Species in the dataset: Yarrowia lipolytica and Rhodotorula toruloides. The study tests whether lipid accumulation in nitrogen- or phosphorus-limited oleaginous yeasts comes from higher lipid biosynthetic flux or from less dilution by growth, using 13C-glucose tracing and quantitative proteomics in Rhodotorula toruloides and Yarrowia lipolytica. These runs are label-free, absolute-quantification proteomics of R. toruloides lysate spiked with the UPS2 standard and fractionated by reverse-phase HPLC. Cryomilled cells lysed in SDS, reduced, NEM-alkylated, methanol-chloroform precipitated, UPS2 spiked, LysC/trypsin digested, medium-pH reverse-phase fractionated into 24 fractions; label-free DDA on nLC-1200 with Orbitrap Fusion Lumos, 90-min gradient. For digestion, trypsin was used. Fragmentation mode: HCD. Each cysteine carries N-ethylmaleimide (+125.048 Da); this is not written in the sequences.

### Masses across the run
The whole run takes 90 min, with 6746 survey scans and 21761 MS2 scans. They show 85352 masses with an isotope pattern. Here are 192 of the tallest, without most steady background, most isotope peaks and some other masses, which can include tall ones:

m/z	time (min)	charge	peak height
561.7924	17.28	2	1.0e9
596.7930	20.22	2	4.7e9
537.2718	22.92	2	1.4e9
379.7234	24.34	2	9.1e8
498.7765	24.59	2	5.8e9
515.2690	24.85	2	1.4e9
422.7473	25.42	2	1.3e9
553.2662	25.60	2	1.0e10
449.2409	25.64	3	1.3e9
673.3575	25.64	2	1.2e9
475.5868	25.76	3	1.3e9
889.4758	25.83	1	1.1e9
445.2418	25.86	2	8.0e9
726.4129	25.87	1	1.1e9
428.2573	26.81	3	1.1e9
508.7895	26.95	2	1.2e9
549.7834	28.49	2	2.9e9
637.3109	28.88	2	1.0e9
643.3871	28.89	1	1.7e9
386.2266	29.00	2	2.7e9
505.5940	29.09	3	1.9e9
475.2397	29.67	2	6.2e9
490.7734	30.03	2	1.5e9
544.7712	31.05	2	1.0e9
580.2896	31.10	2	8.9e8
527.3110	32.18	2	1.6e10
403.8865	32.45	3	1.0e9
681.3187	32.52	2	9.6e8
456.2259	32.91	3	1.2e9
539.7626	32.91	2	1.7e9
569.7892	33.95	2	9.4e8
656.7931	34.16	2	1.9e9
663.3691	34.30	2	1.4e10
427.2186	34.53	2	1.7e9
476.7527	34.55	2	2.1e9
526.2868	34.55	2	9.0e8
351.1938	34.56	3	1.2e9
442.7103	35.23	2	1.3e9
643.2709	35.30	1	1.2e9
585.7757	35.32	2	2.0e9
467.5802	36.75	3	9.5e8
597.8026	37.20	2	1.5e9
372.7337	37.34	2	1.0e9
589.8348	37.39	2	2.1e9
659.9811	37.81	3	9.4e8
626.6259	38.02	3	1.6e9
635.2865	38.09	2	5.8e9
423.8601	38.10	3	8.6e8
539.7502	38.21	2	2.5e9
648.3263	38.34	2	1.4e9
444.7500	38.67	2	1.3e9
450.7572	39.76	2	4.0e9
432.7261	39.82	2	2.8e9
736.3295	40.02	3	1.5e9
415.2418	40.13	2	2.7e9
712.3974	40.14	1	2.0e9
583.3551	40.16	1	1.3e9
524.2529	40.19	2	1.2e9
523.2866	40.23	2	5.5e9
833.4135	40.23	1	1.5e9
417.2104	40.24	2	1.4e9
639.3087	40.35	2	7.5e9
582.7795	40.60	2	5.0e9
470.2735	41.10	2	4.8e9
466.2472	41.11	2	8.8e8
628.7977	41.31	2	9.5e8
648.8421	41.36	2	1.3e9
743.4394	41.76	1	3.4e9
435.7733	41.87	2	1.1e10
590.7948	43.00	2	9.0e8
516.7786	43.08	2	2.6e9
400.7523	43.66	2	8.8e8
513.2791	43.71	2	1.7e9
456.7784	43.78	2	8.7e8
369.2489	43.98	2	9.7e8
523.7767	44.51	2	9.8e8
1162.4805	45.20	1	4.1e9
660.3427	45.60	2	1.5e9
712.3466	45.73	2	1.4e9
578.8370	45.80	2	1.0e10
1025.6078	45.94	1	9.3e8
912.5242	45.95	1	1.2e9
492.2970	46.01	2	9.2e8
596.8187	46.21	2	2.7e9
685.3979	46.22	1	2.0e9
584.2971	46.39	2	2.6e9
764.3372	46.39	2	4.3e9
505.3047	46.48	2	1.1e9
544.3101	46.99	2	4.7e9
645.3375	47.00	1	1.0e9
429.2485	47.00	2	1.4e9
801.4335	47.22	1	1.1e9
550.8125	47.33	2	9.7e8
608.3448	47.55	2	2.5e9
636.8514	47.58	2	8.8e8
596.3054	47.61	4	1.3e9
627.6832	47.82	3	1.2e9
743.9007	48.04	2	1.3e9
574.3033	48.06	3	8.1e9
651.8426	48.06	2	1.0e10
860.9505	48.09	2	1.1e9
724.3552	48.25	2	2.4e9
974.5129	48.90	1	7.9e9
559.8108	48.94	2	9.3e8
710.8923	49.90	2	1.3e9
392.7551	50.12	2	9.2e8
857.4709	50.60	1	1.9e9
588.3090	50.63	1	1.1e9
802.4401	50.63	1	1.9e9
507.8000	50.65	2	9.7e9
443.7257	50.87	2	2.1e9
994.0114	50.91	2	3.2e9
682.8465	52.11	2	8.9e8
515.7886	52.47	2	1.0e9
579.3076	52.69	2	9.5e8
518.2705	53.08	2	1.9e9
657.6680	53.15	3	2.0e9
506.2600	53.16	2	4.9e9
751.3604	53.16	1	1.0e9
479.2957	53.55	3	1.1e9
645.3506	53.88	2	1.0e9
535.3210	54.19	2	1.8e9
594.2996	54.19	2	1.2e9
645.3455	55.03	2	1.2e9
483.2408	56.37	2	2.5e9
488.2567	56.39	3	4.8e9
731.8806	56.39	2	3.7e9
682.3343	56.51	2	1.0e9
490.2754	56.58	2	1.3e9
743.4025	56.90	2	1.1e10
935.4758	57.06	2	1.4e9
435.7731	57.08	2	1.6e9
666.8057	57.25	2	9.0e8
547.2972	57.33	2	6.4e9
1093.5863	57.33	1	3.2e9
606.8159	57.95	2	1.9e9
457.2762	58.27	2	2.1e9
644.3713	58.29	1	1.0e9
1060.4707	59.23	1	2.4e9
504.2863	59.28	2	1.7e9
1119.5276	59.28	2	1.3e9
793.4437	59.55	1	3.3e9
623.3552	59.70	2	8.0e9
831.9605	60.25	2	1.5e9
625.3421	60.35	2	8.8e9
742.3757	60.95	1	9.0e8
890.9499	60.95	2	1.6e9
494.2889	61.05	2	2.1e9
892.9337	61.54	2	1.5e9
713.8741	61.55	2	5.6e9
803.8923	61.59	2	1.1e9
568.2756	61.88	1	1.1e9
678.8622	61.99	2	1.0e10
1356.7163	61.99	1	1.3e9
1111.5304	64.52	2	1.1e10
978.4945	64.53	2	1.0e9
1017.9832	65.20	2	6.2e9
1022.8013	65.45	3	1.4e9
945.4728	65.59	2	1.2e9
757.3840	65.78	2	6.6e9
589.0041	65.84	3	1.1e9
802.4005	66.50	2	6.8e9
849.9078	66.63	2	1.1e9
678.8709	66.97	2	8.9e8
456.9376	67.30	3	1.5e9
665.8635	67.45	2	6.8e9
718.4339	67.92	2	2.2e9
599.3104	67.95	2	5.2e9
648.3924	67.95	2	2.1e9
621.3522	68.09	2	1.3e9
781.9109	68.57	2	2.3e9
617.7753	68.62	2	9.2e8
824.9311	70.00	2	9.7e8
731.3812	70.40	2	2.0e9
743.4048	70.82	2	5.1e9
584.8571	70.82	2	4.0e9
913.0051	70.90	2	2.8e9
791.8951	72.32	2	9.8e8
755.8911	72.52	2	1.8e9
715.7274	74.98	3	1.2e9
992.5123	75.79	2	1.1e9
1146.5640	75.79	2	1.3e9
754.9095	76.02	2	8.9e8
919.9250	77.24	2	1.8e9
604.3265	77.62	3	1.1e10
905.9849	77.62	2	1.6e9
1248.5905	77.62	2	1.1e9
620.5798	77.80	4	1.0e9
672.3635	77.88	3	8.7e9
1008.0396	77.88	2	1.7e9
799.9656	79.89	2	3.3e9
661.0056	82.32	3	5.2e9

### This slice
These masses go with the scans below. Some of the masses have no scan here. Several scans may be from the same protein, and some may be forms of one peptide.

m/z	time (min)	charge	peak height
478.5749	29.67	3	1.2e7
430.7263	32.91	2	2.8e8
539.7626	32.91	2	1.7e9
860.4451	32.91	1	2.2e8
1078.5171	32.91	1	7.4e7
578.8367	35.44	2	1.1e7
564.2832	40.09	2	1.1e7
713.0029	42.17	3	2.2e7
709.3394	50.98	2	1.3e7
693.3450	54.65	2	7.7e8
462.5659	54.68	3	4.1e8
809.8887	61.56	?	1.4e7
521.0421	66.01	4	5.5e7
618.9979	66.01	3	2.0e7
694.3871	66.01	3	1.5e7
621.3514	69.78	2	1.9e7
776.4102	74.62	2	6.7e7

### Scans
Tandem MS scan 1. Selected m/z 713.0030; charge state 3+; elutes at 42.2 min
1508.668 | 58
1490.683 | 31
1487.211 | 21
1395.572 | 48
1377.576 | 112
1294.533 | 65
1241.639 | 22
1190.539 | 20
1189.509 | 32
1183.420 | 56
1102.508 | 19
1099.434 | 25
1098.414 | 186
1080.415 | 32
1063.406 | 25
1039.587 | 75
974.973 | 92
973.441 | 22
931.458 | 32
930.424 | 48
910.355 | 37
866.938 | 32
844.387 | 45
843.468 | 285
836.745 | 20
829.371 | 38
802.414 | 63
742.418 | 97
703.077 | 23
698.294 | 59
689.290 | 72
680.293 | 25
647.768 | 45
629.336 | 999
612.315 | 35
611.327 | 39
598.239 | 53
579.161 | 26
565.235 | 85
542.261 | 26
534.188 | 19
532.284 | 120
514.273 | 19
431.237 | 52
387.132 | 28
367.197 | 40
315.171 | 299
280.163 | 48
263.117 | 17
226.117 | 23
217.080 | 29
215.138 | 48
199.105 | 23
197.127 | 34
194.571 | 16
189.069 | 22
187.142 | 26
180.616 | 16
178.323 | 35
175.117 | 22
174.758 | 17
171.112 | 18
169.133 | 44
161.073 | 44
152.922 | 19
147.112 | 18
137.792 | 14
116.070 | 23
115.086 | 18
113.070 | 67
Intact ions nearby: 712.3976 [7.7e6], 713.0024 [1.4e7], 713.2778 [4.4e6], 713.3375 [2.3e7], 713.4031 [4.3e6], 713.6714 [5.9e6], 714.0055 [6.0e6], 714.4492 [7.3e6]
Candidate peptides: {"GMSEEPQHSDPVTIPTAANR": 0.99}
Ions assigned: 175.12 y1, 431.24 y4, 532.28 y5, 629.34 y6, 315.17 y6++, 742.42 y7, 843.47 y8, 1039.59 y10, 1241.64 y12, 802.41 y15++, 866.94 y16++, 931.46 y17++, 974.97 y18++, 189.07 b2, 534.19 b5, 1098.41 b10, 598.24 b11++, 1294.53 b12, 647.77 b12++, 1395.57 b13, 698.29 b13++, 1508.67 b14, 514.27 y5-H2O, 611.33 y6-H2O, 612.32 y6-NH3, 387.13 b4-H2O, 1080.42 b10-H2O, 1377.58 b13-H2O, 689.29 b13-H2O++, 973.44 b19-NH3++, 161.07 a2, 169.13 int. PV-CO, 187.14 int. TI-CO, 197.13 int. PV, 215.14 int. TI, 217.08 int. SE, 226.12 int. PQ, 565.24 int. PQHSD

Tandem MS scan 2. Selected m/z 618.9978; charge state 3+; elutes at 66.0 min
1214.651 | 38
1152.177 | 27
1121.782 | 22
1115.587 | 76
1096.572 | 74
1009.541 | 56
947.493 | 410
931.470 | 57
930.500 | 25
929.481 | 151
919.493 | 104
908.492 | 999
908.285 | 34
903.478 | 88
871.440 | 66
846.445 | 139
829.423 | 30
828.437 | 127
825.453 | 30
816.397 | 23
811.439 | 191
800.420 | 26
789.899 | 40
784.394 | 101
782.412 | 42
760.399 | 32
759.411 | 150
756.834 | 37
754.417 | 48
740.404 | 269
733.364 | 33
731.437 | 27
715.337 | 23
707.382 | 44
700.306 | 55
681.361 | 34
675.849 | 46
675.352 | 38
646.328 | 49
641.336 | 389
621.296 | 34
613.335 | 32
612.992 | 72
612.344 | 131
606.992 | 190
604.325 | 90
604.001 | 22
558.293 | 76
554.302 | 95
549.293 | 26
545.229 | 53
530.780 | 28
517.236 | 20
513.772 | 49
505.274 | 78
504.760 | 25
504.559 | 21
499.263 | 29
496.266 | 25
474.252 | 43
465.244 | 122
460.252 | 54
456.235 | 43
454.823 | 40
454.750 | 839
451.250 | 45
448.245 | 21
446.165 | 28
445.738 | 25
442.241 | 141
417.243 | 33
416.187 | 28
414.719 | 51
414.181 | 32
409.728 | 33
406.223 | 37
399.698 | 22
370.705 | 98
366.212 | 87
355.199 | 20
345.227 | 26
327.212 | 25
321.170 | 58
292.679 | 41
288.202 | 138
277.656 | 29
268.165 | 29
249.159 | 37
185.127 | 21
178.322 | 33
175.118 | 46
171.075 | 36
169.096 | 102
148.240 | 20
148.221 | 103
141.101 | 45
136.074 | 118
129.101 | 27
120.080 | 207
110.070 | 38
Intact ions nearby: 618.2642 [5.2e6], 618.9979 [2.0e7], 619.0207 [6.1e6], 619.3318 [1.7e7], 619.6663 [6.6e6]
Candidate peptides: {"IGRDGIFSTPAVSHEIR": 0.99}
Ions assigned: 175.12 y1, 288.20 y2, 417.24 y3, 554.30 y4, 277.66 y4++, 641.34 y5, 321.17 y5++, 740.40 y6, 370.71 y6++, 811.44 y7, 406.22 y7++, 908.49 y8, 454.75 y8++, 1009.54 y9, 505.27 y9++, 1096.57 y10, 707.38 y13++, 871.44 y16++, 327.21 b3, 442.24 b4, 499.26 b5, 612.34 b6, 759.41 b7, 846.45 b8, 947.49 b9, 474.25 b9++, 1115.59 b11, 558.29 b11++, 1214.65 b12, 784.39 b15++, 496.27 y9-H2O++, 828.44 b8-H2O, 829.42 b8-NH3, 414.72 b8-H2O++, 929.48 b9-H2O, 465.24 b9-H2O++, 513.77 b10-H2O++, 549.29 b11-H2O++, 919.49 a9, 612.99 precursor-H2O+++, 141.10 int. PA-CO, 169.10 int. PA, 268.17 int. PAV, 355.20 int. PAVS, 621.30 int. PAVSHE, 110.07 H immonium, 120.08 F immonium

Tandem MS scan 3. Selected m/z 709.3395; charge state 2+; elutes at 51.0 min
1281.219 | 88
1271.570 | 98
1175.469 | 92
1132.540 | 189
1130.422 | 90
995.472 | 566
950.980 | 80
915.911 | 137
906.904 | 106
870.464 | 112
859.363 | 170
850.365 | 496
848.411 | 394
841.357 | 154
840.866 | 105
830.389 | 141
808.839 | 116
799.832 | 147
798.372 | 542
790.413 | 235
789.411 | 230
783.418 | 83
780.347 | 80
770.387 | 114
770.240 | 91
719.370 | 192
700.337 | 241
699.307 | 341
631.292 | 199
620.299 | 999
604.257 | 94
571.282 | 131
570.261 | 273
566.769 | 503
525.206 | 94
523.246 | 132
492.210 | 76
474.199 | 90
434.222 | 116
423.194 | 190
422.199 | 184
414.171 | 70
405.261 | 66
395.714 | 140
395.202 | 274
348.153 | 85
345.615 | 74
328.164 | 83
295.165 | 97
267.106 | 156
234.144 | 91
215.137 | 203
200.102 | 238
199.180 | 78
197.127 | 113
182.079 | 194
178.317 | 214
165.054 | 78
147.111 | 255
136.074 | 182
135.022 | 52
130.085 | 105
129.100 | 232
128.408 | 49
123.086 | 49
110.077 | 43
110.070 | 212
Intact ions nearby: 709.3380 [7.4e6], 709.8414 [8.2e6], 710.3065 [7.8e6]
Candidate peptides: {"GVEHFEVPTGW[Dioxidation]K": 0.90}
Ions assigned: 147.11 y1, 422.20 y3, 523.25 y4, 620.30 y5, 719.37 y6, 848.41 y7, 995.47 y8, 1132.54 y9, 566.77 y9++, 631.29 y10++, 423.19 b4, 570.26 b5, 699.31 b6, 798.37 b7, 1271.57 b11, 130.09 y1-NH3, 348.15 y2-NH3, 830.39 y7-H2O, 780.35 b7-H2O, 129.10 a2, 395.20 a4, 700.34 precursor-H2O++, 197.13 int. VP, 267.11 int. EH, 414.17 int. EHF, 110.07 H immonium

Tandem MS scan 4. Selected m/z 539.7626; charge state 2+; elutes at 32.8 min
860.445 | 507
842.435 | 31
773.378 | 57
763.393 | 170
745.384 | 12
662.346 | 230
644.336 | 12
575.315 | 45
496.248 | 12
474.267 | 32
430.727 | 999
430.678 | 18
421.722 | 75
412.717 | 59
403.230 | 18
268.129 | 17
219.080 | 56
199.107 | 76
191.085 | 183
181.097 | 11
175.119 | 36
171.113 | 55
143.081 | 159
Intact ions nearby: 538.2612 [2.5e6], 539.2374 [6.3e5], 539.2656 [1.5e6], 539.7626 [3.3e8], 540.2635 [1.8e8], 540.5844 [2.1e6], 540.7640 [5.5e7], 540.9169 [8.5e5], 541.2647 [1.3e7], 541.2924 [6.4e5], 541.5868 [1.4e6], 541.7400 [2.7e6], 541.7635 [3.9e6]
Candidate peptides: {"SMPTSTALDR": 0.99}
Ions assigned: 175.12 y1, 403.23 y3, 474.27 y4, 575.32 y5, 662.35 y6, 763.39 y7, 860.45 y8, 430.73 y8++, 496.25 y9++, 219.08 b2, 644.34 y6-H2O, 745.38 y7-H2O, 842.44 y8-H2O, 421.72 y8-H2O++, 191.09 a2, 171.11 int. PT-CO, 181.10 int. PT-H2O, 199.11 int. PT

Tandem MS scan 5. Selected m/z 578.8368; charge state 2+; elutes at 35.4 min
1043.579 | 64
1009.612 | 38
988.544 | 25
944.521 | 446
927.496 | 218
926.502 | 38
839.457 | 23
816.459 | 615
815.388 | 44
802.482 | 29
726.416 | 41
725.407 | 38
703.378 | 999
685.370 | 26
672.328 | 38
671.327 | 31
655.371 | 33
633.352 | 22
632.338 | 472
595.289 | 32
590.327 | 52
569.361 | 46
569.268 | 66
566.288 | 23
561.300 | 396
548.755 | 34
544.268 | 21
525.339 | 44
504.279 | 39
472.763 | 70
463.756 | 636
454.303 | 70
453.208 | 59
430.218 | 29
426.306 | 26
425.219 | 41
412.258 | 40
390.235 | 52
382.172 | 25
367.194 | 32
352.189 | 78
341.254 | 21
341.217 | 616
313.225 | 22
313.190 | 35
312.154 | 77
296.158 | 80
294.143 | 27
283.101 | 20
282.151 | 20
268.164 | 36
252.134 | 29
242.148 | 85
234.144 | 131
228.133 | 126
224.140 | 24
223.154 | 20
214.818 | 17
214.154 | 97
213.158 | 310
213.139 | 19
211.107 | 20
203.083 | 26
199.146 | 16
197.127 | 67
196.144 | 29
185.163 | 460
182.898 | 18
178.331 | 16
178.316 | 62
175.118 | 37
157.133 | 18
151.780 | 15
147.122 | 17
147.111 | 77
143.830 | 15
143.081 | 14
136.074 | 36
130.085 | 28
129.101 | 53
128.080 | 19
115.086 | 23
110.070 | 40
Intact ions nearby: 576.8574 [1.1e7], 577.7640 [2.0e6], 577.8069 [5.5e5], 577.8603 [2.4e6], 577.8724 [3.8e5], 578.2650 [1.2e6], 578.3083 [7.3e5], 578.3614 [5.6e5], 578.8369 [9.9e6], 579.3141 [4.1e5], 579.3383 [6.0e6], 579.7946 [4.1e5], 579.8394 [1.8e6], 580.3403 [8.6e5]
Candidate peptides: {"IVQIAAGNGVSK": 0.99}
Ions assigned: 147.11 y1, 234.14 y2, 390.24 y4, 504.28 y5, 561.30 y6, 632.34 y7, 703.38 y8, 352.19 y8++, 816.46 y9, 944.52 y10, 472.76 y10++, 1043.58 y11, 213.16 b2, 341.22 b3, 454.30 b4, 525.34 b5, 129.10 y1-H2O, 130.09 y1-NH3, 544.27 y6-NH3, 685.37 y8-H2O, 926.50 y10-H2O, 927.50 y10-NH3, 463.76 y10-H2O++, 185.16 a2, 313.23 a3, 426.31 a4, 115.09 int. AA-CO, 143.08 int. AA, 214.15 int. QI-CO, 228.13 int. VQ, 242.15 int. QI, 313.19 int. QIA, 412.26 int. VQIA

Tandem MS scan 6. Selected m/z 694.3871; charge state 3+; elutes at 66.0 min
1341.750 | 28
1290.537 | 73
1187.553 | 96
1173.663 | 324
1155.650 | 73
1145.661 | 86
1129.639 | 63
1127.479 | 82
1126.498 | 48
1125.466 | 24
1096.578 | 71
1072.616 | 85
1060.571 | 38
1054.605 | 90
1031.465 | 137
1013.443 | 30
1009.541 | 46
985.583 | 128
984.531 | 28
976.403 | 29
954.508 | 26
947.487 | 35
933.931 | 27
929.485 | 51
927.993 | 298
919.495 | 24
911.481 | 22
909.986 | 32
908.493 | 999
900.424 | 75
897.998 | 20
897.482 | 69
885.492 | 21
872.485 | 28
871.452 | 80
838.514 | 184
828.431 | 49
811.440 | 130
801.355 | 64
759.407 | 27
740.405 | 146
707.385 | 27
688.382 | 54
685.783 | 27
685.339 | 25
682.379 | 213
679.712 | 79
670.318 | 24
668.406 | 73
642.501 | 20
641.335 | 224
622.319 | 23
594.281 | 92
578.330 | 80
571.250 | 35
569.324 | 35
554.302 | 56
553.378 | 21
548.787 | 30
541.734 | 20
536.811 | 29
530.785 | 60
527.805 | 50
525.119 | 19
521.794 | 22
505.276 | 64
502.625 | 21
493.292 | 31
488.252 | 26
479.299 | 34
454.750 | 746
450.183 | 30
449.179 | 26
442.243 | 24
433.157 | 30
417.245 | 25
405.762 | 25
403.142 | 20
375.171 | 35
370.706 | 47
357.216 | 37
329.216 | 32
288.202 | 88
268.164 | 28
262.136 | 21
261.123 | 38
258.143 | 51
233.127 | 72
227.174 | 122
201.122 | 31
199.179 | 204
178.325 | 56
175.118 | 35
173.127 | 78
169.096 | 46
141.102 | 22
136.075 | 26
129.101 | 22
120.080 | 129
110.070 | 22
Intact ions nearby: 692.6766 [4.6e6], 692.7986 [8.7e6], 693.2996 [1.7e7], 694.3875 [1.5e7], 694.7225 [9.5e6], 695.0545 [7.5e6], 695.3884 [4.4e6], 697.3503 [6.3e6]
Against scan 2, this peptide measures about 226.17 Da heavier. The two peak together, so the shorter may have broken off the longer in the ion source. Shared peaks include scan 2's y7, y8, y8++, y9, y9++, y10, y13++ and y16++. Moved by the same mass: scan 2's b3 to 553.38 (b5 here), b4 to 668.41 (b6 here), b6 to 838.51 (b8 here), b7 to 985.58 (b9 here), b8 to 1072.62 (b10 here).
Candidate peptides: {"LIIGRDGIFSTPAVSHEIR": 0.99}
Ions assigned: 175.12 y1, 288.20 y2, 417.25 y3, 554.30 y4, 641.34 y5, 740.41 y6, 370.71 y6++, 811.44 y7, 908.49 y8, 454.75 y8++, 1009.54 y9, 505.28 y9++, 1096.58 y10, 548.79 y10++, 622.32 y11++, 707.39 y13++, 871.45 y16++, 927.99 y17++, 984.53 y18++, 227.17 b2, 553.38 b5, 668.41 b6, 838.51 b8, 985.58 b9, 493.29 b9++, 1072.62 b10, 536.81 b10++, 1173.66 b11, 1341.75 b13, 897.48 b17++, 1054.61 b10-H2O, 527.81 b10-H2O++, 1155.65 b11-H2O, 578.33 b11-H2O++, 199.18 a2, 1145.66 a11, 688.38 precursor-H2O+++, 141.10 int. PA-CO, 169.10 int. PA, 258.14 int. AVS, 268.16 int. PAV, 442.24 int. IGRD, 110.07 H immonium, 120.08 F immonium

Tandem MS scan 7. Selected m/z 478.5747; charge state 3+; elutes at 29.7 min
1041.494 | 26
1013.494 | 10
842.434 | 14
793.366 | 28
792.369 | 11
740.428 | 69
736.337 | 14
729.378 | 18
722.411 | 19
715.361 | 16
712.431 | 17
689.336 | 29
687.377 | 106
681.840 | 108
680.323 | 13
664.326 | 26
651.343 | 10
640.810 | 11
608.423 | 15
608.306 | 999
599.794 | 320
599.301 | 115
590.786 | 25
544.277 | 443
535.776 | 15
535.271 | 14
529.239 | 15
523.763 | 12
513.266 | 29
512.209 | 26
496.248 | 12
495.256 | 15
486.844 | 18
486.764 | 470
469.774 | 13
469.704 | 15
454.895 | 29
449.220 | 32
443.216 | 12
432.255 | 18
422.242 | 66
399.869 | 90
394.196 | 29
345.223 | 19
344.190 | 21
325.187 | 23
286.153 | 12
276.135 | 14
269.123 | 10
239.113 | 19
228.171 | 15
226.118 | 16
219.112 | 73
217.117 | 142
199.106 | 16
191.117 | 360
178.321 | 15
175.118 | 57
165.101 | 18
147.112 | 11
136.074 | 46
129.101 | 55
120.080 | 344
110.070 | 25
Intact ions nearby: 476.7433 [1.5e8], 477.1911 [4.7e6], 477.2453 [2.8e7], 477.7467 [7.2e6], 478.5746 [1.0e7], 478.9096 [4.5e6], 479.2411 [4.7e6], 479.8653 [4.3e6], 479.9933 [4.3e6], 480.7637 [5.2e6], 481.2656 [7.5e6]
Candidate peptides: {"AFQDQ[Deamidated]RPGTSGLR": 0.99}
Ions assigned: 175.12 y1, 345.22 y3, 432.26 y4, 687.38 y7, 344.19 y7++, 422.24 y8++, 486.76 y9++, 544.28 y10++, 608.31 y11++, 681.84 y12++, 454.90 y12+++, 219.11 b2, 535.27 y10-H2O++, 599.30 y11-H2O++, 599.79 y11-NH3++, 191.12 a2, 276.14 int. FQ, 286.15 int. Q[Deamidated]R, 513.27 int. PGTSGL, 529.24 int. QDQ[Deamidated]R, 120.08 F immonium, 535.78 y10-H2O++ 13C

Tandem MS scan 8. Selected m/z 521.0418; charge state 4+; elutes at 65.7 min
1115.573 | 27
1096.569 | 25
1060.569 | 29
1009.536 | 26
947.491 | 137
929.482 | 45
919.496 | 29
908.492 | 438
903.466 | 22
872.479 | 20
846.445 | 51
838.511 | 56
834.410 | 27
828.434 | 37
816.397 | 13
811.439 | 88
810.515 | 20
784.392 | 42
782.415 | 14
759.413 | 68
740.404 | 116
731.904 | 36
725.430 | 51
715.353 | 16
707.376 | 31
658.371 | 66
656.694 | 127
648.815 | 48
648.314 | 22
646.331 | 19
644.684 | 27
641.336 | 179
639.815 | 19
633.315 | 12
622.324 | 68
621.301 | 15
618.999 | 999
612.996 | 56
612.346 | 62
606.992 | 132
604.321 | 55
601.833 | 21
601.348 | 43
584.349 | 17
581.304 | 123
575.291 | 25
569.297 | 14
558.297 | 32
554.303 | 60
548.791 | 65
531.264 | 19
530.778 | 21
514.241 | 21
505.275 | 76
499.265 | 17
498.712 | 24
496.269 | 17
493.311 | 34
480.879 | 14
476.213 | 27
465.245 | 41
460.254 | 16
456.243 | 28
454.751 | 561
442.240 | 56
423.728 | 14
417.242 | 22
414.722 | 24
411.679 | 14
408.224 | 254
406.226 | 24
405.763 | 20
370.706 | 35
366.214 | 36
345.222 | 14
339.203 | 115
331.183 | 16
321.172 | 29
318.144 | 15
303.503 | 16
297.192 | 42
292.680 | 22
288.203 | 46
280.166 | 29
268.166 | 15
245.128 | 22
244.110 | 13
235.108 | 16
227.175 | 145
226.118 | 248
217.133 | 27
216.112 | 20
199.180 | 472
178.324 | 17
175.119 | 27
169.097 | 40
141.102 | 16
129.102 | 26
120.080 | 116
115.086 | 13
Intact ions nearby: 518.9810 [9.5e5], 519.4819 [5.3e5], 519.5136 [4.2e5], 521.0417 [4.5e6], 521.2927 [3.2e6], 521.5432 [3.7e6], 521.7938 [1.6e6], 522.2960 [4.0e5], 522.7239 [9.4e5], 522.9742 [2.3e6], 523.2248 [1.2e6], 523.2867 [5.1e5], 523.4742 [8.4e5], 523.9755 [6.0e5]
Same neutral mass as scan 6, at another charge and at about the same time. Shared peaks include that scan's y8, y8++, y9, y9++, y10, y10++, y11++ and y13++.
Candidate peptides: {"LIIGRDGIFSTPAVSHEIR": 0.99}
Ions assigned: 175.12 y1, 288.20 y2, 417.24 y3, 554.30 y4, 641.34 y5, 321.17 y5++, 740.40 y6, 370.71 y6++, 811.44 y7, 406.23 y7++, 908.49 y8, 454.75 y8++, 303.50 y8+++, 1009.54 y9, 505.28 y9++, 1096.57 y10, 548.79 y10++, 622.32 y11++, 707.38 y13++, 581.30 y16+++, 619.00 y17+++, 656.69 y18+++, 227.18 b2, 725.43 b7, 838.51 b8, 496.27 y9-H2O++, 199.18 a2, 810.52 a8, 141.10 int. PA-CO, 169.10 int. PA, 235.11 int. FS, 268.17 int. PAV, 442.24 int. IGRD, 621.30 int. PAVSHE, 120.08 F immonium

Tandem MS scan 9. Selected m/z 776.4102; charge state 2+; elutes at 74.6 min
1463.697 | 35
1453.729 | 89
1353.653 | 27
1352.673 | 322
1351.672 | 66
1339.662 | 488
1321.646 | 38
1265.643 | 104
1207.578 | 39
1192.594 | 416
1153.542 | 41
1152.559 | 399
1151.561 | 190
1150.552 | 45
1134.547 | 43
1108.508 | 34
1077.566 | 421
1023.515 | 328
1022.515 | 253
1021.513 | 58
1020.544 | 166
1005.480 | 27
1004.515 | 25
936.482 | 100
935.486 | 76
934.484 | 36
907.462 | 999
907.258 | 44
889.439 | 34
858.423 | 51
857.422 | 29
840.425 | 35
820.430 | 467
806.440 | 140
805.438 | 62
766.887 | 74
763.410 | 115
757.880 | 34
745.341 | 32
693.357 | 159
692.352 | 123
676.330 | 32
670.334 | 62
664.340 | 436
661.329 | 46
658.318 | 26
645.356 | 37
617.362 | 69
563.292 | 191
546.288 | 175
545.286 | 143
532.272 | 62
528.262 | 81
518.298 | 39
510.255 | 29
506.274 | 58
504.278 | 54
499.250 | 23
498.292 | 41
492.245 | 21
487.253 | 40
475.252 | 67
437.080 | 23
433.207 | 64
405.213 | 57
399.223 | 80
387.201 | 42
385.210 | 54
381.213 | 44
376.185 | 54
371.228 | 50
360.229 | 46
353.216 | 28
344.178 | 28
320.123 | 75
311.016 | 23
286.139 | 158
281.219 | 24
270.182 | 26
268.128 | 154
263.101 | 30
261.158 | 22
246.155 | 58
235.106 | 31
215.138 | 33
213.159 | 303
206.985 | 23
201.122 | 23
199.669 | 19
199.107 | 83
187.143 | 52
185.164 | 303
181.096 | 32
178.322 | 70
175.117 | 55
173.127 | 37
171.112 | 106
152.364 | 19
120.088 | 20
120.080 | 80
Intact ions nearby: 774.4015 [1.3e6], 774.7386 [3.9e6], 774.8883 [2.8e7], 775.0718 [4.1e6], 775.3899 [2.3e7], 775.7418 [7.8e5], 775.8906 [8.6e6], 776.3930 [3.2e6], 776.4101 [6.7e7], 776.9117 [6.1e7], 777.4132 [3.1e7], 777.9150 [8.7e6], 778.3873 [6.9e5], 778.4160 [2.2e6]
Candidate peptides: {"VLFDGLSGVTGPYAR": 0.99}
Ions assigned: 175.12 y1, 246.16 y2, 506.27 y4, 563.29 y5, 664.34 y6, 763.41 y7, 820.43 y8, 907.46 y9, 1020.54 y10, 1077.57 y11, 1192.59 y12, 1339.66 y13, 670.33 y13++, 213.16 b2, 360.23 b3, 475.25 b4, 532.27 b5, 645.36 b6, 1321.65 y13-H2O, 661.33 y13-H2O++, 185.16 a2, 504.28 a5, 617.36 a6, 171.11 int. GL, 173.13 int. LS-CO, 201.12 int. LS, 235.11 int. YA, 261.16 int. LF, 263.10 int. FD, 286.14 int. DGL, 320.12 int. FDG, 376.19 int. LFD, 433.21 int. LFDG, 120.08 F immonium

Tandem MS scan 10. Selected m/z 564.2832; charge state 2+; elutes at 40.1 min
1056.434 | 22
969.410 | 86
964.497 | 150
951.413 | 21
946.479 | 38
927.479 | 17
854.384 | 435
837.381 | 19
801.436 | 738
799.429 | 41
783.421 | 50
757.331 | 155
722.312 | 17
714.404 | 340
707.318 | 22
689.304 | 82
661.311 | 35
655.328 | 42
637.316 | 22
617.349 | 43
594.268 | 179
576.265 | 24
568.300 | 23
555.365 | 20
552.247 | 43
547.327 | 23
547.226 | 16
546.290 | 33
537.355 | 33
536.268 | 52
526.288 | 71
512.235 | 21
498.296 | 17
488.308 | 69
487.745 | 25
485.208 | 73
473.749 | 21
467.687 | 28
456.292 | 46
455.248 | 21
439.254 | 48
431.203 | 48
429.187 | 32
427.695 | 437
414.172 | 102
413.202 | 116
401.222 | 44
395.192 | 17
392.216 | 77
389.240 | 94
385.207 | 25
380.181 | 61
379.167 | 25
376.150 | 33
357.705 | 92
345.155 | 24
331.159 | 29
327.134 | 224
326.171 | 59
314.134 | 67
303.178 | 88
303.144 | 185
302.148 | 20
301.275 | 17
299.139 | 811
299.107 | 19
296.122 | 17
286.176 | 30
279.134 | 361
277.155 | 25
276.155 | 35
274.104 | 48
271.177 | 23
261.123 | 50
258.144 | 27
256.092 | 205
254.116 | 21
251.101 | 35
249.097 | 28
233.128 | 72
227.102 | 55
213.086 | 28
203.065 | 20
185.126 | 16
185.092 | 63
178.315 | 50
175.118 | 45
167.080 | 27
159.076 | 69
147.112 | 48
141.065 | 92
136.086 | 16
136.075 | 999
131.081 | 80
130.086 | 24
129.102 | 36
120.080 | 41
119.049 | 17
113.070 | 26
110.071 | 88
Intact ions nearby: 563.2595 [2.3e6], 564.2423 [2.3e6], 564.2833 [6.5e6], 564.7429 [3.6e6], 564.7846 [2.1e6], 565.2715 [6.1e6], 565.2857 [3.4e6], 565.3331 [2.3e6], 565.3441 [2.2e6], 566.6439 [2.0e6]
Candidate peptides: {"YYSPEVIQ[Deamidated]K": 0.99}
Ions assigned: 147.11 y1, 276.16 y2, 389.24 y3, 488.31 y4, 617.35 y5, 714.40 y6, 357.71 y6++, 801.44 y7, 401.22 y7++, 964.50 y8, 327.13 b2, 129.10 y1-H2O, 130.09 y1-NH3, 258.14 y2-H2O, 783.42 y7-H2O, 392.22 y7-H2O++, 946.48 y8-H2O, 473.75 y8-H2O++, 299.14 a2, 167.08 int. SP-H2O, 185.09 int. SP, 227.10 int. PE, 251.10 int. YS, 296.12 int. SPE-H2O, 314.13 int. SPE, 326.17 int. PEV, 413.20 int. SPEV, 439.25 int. PEVI, 568.30 int. PEVIQ[Deamidated], 136.08 Y immonium

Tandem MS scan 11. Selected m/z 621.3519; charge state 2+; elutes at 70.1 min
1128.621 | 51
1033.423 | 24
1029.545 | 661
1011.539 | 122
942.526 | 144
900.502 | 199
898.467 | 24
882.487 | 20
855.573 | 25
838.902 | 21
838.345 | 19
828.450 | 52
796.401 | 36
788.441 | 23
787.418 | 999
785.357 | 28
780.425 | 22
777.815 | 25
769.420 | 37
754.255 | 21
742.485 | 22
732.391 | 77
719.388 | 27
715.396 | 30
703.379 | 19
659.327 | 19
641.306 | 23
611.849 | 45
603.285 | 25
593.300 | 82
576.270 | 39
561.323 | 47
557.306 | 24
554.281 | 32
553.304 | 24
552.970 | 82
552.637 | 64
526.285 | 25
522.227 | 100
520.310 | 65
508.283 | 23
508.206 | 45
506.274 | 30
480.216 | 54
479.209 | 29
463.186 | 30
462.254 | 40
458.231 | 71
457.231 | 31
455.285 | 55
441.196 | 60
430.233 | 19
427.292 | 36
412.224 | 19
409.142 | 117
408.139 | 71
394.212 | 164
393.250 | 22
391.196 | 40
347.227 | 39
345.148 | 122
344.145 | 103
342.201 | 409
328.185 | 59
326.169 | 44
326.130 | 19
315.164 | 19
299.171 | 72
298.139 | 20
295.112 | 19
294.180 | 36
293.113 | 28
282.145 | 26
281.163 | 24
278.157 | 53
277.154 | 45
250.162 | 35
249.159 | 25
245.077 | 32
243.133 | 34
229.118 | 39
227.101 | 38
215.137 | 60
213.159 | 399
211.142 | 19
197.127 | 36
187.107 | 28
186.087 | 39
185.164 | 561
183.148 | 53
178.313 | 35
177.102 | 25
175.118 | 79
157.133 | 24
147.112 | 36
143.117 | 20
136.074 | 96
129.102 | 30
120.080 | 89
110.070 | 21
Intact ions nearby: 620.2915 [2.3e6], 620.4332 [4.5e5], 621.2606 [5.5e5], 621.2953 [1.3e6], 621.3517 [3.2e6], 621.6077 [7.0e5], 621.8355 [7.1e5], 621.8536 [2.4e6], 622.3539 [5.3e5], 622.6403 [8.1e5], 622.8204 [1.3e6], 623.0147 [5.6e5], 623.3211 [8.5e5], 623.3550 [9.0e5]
Candidate peptides: {"LVELPEVDLSK": 0.99}
Ions assigned: 147.11 y1, 347.23 y3, 462.25 y4, 561.32 y5, 281.16 y5++, 787.42 y7, 394.21 y7++, 900.50 y8, 1029.55 y9, 1128.62 y10, 213.16 b2, 342.20 b3, 455.29 b4, 129.10 y1-H2O, 882.49 y8-H2O, 1011.54 y9-H2O, 506.27 y9-H2O++, 185.16 a2, 427.29 a4, 183.15 int. LP-CO, 211.14 int. LP, 215.14 int. EL-CO, 227.10 int. PE, 229.12 int. VE, 243.13 int. EL, 326.17 int. PEV, 328.19 int. VDL, 344.15 int. EVD, 441.20 int. PEVD, 457.23 int. EVDL, 554.28 int. PEVDL
Looks chimeric with: QGLPLPDPYLK, 2+, precursor 620.85. Ions: 186.09 b2, 299.17 b3, 520.31 y4, 732.39 y6, 942.53 y8

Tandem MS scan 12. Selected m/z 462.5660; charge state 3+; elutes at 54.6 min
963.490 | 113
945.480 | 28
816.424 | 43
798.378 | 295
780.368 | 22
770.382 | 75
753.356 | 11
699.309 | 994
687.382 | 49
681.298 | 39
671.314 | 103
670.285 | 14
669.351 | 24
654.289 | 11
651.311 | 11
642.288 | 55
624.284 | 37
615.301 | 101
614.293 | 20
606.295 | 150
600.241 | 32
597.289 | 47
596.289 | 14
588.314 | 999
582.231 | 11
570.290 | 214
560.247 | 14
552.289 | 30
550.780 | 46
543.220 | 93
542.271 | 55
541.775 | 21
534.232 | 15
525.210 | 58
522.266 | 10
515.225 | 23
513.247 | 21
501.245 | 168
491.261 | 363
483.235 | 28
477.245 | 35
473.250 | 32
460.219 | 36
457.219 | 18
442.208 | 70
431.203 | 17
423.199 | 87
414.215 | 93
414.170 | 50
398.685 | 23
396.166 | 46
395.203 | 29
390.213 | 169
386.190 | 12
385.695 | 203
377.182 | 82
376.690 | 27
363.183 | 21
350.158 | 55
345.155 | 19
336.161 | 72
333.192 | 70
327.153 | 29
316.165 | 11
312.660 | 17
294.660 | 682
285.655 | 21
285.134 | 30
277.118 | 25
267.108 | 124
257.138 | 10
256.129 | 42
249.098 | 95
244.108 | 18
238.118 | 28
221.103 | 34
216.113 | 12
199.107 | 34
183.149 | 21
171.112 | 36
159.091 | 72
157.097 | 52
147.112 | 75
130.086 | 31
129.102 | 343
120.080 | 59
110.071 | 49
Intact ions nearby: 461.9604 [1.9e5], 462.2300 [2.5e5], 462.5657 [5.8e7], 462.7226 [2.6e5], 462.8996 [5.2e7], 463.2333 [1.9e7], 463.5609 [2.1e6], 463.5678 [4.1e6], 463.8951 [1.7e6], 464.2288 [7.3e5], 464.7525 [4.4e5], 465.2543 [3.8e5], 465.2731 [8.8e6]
Relative to scan 3, this peptide measures about 31.99 Da lighter. The peaks in common include that scan's b4, b6, b7 and y1. Moved by the same mass: that scan's y3 to 390.21, y4 to 491.26, y5 to 588.31, y6 to 687.38, y7 to 816.42.
Candidate peptides: {"GVEHFEVPTGWK": 0.99}
Ions assigned: 147.11 y1, 333.19 y2, 390.21 y3, 491.26 y4, 588.31 y5, 294.66 y5++, 687.38 y6, 816.42 y7, 963.49 y8, 550.78 y9++, 615.30 y10++, 157.10 b2, 423.20 b4, 699.31 b6, 350.16 b6++, 798.38 b7, 130.09 y1-NH3, 316.17 y2-NH3, 473.25 y4-H2O, 285.66 y5-H2O++, 945.48 y8-H2O, 541.78 y9-H2O++, 542.27 y9-NH3++, 606.30 y10-H2O++, 681.30 b6-H2O, 780.37 b7-H2O, 129.10 a2, 395.20 a4, 671.31 a6, 770.38 a7, 171.11 int. PT-CO, 199.11 int. PT, 216.11 int. GW-CO, 238.12 int. PTG-H2O, 244.11 int. GW, 249.10 int. EH-H2O, 256.13 int. PTG, 257.14 int. HF-CO, 267.11 int. EH, 277.12 int. FE, 285.13 int. HF, 345.16 int. TGW, 442.21 int. PTGW, 513.25 int. VEHF, 543.22 int. EHFE, 110.07 H immonium, 120.08 F immonium, 159.09 W immonium

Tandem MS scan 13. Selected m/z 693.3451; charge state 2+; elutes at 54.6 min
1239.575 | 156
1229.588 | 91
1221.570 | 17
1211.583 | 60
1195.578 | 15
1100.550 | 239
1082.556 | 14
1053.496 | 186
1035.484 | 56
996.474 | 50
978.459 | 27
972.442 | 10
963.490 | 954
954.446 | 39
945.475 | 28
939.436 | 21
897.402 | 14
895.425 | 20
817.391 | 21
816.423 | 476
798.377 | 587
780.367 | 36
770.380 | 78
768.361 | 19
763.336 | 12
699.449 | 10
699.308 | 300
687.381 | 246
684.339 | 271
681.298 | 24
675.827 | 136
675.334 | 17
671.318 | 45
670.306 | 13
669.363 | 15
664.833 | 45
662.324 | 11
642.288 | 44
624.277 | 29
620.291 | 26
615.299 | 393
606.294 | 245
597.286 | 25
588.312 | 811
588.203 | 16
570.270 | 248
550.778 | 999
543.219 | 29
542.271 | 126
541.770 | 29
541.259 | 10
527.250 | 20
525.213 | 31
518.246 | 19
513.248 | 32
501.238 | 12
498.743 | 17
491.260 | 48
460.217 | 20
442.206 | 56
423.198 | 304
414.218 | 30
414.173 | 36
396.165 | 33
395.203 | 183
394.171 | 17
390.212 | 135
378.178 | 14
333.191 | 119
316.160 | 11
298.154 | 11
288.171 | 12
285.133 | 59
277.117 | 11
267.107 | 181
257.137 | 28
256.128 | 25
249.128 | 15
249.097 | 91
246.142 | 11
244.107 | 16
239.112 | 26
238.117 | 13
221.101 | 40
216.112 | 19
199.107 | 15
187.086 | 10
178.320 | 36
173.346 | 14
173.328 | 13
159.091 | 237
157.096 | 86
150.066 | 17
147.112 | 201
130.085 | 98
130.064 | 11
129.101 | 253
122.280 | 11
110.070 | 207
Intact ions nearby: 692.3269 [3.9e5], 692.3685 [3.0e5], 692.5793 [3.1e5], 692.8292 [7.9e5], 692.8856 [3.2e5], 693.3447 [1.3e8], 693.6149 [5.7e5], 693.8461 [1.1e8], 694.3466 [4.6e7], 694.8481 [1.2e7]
The same neutral mass as scan 12, at another charge and at about the same time. The peaks in common include scan 12's y3, y4, y5, y6, y7, y8, y9++ and y10++.
Candidate peptides: {"GVEHFEVPTGWK": 0.99}
Ions assigned: 147.11 y1, 333.19 y2, 390.21 y3, 491.26 y4, 588.31 y5, 687.38 y6, 816.42 y7, 963.49 y8, 1100.55 y9, 550.78 y9++, 1229.59 y10, 615.30 y10++, 664.83 y11++, 157.10 b2, 423.20 b4, 570.27 b5, 699.31 b6, 798.38 b7, 895.43 b8, 996.47 b9, 498.74 b9++, 1053.50 b10, 527.25 b10++, 1239.58 b11, 620.29 b11++, 130.09 y1-NH3, 669.36 y6-H2O, 945.48 y8-H2O, 541.77 y9-H2O++, 542.27 y9-NH3++, 1211.58 y10-H2O, 606.29 y10-H2O++, 681.30 b6-H2O, 780.37 b7-H2O, 978.46 b9-H2O, 1035.48 b10-H2O, 518.25 b10-H2O++, 1221.57 b11-H2O, 129.10 a2, 395.20 a4, 770.38 a7, 684.34 precursor-H2O++, 199.11 int. PT, 216.11 int. GW-CO, 238.12 int. PTG-H2O, 239.11 int. EH-CO, 244.11 int. GW, 249.10 int. EH-H2O, 256.13 int. PTG, 257.14 int. HF-CO, 267.11 int. EH, 277.12 int. FE, 285.13 int. HF, 396.17 int. EHF-H2O, 414.17 int. EHF, 442.21 int. PTGW, 513.25 int. VEHF, 543.22 int. EHFE, 110.07 H immonium, 159.09 W immonium

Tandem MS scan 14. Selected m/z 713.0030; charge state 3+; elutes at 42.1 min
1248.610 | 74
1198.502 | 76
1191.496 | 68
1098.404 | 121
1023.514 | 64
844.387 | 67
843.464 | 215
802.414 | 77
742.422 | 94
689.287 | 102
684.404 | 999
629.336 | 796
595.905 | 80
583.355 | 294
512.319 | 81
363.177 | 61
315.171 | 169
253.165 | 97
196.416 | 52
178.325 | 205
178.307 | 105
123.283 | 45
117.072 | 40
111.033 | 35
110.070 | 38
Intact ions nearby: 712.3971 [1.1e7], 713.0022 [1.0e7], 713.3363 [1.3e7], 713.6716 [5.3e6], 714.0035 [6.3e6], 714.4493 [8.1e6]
The same precursor as scan 1 and at about the same time. The peaks in common include that scan's b10, y6, y6++, y7, y8 and y15++.
Candidate peptides: {"GMSEEPQHSDPVTIPTAANR": 0.90}
Ions assigned: 629.34 y6, 315.17 y6++, 742.42 y7, 843.46 y8, 802.41 y15++, 1098.40 b10, 689.29 b13-H2O++, 363.18 int. PQH, 110.07 H immonium

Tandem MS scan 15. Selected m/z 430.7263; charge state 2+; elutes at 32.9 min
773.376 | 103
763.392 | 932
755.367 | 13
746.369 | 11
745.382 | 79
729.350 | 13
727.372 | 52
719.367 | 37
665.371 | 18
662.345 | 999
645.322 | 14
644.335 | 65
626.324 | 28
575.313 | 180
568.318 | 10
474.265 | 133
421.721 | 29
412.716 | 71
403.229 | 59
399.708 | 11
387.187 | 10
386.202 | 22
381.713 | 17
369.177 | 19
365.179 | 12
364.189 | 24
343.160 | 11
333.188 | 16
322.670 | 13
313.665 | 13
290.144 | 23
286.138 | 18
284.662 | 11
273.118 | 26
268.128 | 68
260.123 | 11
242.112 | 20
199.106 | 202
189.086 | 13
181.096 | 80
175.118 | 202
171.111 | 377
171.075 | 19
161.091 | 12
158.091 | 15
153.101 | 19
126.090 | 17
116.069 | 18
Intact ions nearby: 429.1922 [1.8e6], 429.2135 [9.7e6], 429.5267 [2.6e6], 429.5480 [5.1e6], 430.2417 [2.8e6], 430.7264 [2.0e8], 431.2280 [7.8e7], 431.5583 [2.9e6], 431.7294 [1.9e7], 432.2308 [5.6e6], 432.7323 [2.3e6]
Against scan 4, the neutral mass is about 218.07 Da lighter. The two peak together, so the shorter may have broken off the longer in the ion source. Recurring here: scan 4's y1, y3, y4, y5, y6 and y7.
Candidate peptides: {"PTSTALDR": 0.99}
Ions assigned: 175.12 y1, 290.14 y2, 403.23 y3, 474.27 y4, 575.31 y5, 662.35 y6, 763.39 y7, 199.11 b2, 286.14 b3, 387.19 b4, 158.09 y1-NH3, 273.12 y2-NH3, 386.20 y3-NH3, 644.34 y6-H2O, 645.32 y6-NH3, 322.67 y6-H2O++, 745.38 y7-H2O, 746.37 y7-NH3, 181.10 b2-H2O, 268.13 b3-H2O, 369.18 b4-H2O, 171.11 a2, 421.72 precursor-H2O++, 161.09 int. TS-CO, 171.08 int. TS-H2O, 189.09 int. TS, 242.11 int. STA-H2O, 260.12 int. STA

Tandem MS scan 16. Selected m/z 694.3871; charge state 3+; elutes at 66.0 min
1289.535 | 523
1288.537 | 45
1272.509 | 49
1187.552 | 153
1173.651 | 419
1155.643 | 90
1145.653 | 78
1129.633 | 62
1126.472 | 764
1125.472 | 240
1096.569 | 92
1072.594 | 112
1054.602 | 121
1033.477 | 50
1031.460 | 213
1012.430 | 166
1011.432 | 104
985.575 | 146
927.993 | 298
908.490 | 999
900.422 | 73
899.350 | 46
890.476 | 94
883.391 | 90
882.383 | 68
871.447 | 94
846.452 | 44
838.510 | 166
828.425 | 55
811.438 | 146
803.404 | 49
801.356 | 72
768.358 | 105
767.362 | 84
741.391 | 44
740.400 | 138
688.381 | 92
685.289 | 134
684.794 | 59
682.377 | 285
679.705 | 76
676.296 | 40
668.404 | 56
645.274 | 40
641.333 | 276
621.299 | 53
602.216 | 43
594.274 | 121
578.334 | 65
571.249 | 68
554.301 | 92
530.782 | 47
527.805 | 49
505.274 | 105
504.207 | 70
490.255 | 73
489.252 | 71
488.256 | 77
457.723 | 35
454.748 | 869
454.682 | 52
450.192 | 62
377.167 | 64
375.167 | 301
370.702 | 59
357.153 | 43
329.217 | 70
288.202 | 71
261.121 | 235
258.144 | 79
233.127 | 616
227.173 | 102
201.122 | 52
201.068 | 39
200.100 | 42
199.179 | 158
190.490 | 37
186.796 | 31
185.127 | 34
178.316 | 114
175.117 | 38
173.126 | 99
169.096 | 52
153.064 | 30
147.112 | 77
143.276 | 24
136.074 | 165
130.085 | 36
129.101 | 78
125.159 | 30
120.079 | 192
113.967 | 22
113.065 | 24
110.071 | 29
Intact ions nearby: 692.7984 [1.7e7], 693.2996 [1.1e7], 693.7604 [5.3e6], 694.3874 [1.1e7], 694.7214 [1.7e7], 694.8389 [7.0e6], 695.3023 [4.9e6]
The same precursor as scan 6 and at about the same time. Shared peaks include scan 6's y6++, y7, y8, y8++, y9++, y10, y16++ and y17++.
Candidate peptides: {"LIIGRDGIFSTPAVSHEIR": 0.99}
Ions assigned: 175.12 y1, 288.20 y2, 554.30 y4, 641.33 y5, 740.40 y6, 370.70 y6++, 811.44 y7, 908.49 y8, 454.75 y8++, 505.27 y9++, 1096.57 y10, 871.45 y16++, 927.99 y17++, 227.17 b2, 668.40 b6, 838.51 b8, 985.58 b9, 1072.59 b10, 1173.65 b11, 890.48 y8-H2O, 1054.60 b10-H2O, 527.81 b10-H2O++, 1155.64 b11-H2O, 578.33 b11-H2O++, 199.18 a2, 1145.65 a11, 688.38 precursor-H2O+++, 169.10 int. PA, 258.14 int. AVS, 621.30 int. PAVSHE, 110.07 H immonium, 120.08 F immonium

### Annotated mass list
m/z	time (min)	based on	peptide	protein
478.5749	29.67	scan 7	AFQDQ[Deamidated]RPGTSGLR	phosphoglucomutase (alpha-D-glucose-1,6-bisphosphate-dependent) (A0A0K3CLR6)
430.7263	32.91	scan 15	PTSTALDR	phosphoglucomutase (alpha-D-glucose-1,6-bisphosphate-dependent) (A0A0K3CLR6)
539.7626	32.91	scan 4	SMPTSTALDR	phosphoglucomutase (alpha-D-glucose-1,6-bisphosphate-dependent) (A0A0K3CLR6)
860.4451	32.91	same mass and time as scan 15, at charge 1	PTSTALDR	phosphoglucomutase (alpha-D-glucose-1,6-bisphosphate-dependent) (A0A0K3CLR6)
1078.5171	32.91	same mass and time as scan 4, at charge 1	SMPTSTALDR	phosphoglucomutase (alpha-D-glucose-1,6-bisphosphate-dependent) (A0A0K3CLR6)
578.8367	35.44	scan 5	IVQIAAGNGVSK	phosphoglucomutase (alpha-D-glucose-1,6-bisphosphate-dependent) (A0A0K3CLR6)
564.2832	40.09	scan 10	YYSPEVIQ[Deamidated]K	phosphoglucomutase (alpha-D-glucose-1,6-bisphosphate-dependent) (A0A0K3CLR6)
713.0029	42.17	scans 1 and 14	GMSEEPQHSDPVTIPTAANR	phosphoglucomutase (alpha-D-glucose-1,6-bisphosphate-dependent) (A0A0K3CLR6)
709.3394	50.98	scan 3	GVEHFEVPTGW[Dioxidation]K	phosphoglucomutase (alpha-D-glucose-1,6-bisphosphate-dependent) (A0A0K3CLR6)
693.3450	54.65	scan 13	GVEHFEVPTGWK	phosphoglucomutase (alpha-D-glucose-1,6-bisphosphate-dependent) (A0A0K3CLR6)
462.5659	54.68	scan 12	GVEHFEVPTGWK	phosphoglucomutase (alpha-D-glucose-1,6-bisphosphate-dependent) (A0A0K3CLR6)
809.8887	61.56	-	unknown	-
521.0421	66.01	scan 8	LIIGRDGIFSTPAVSHEIR	phosphoglucomutase (alpha-D-glucose-1,6-bisphosphate-dependent) (A0A0K3CLR6)
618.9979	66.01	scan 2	IGRDGIFSTPAVSHEIR	phosphoglucomutase (alpha-D-glucose-1,6-bisphosphate-dependent) (A0A0K3CLR6)
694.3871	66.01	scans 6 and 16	LIIGRDGIFSTPAVSHEIR	phosphoglucomutase (alpha-D-glucose-1,6-bisphosphate-dependent) (A0A0K3CLR6)
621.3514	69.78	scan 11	LVELPEVDLSK	phosphoglucomutase (alpha-D-glucose-1,6-bisphosphate-dependent) (A0A0K3CLR6)
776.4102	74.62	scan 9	VLFDGLSGVTGPYAR	phosphoglucomutase (alpha-D-glucose-1,6-bisphosphate-dependent) (A0A0K3CLR6)

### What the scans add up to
- Scans 1, 2, 3, 4, 5, 6, 7, 8, 9, 10, 11, 12, 13, 14, 15 and 16: 11 peptides of phosphoglucomutase (alpha-D-glucose-1,6-bisphosphate-dependent) (FGENESH: predicted gene_11.240, A0A0K3CLR6). These scans cover residues 136-155, 1233-1245, 1285-1324, 1379-1389, 1433-1447, 1546-1555 and 1561-1572 of its 2206 residues.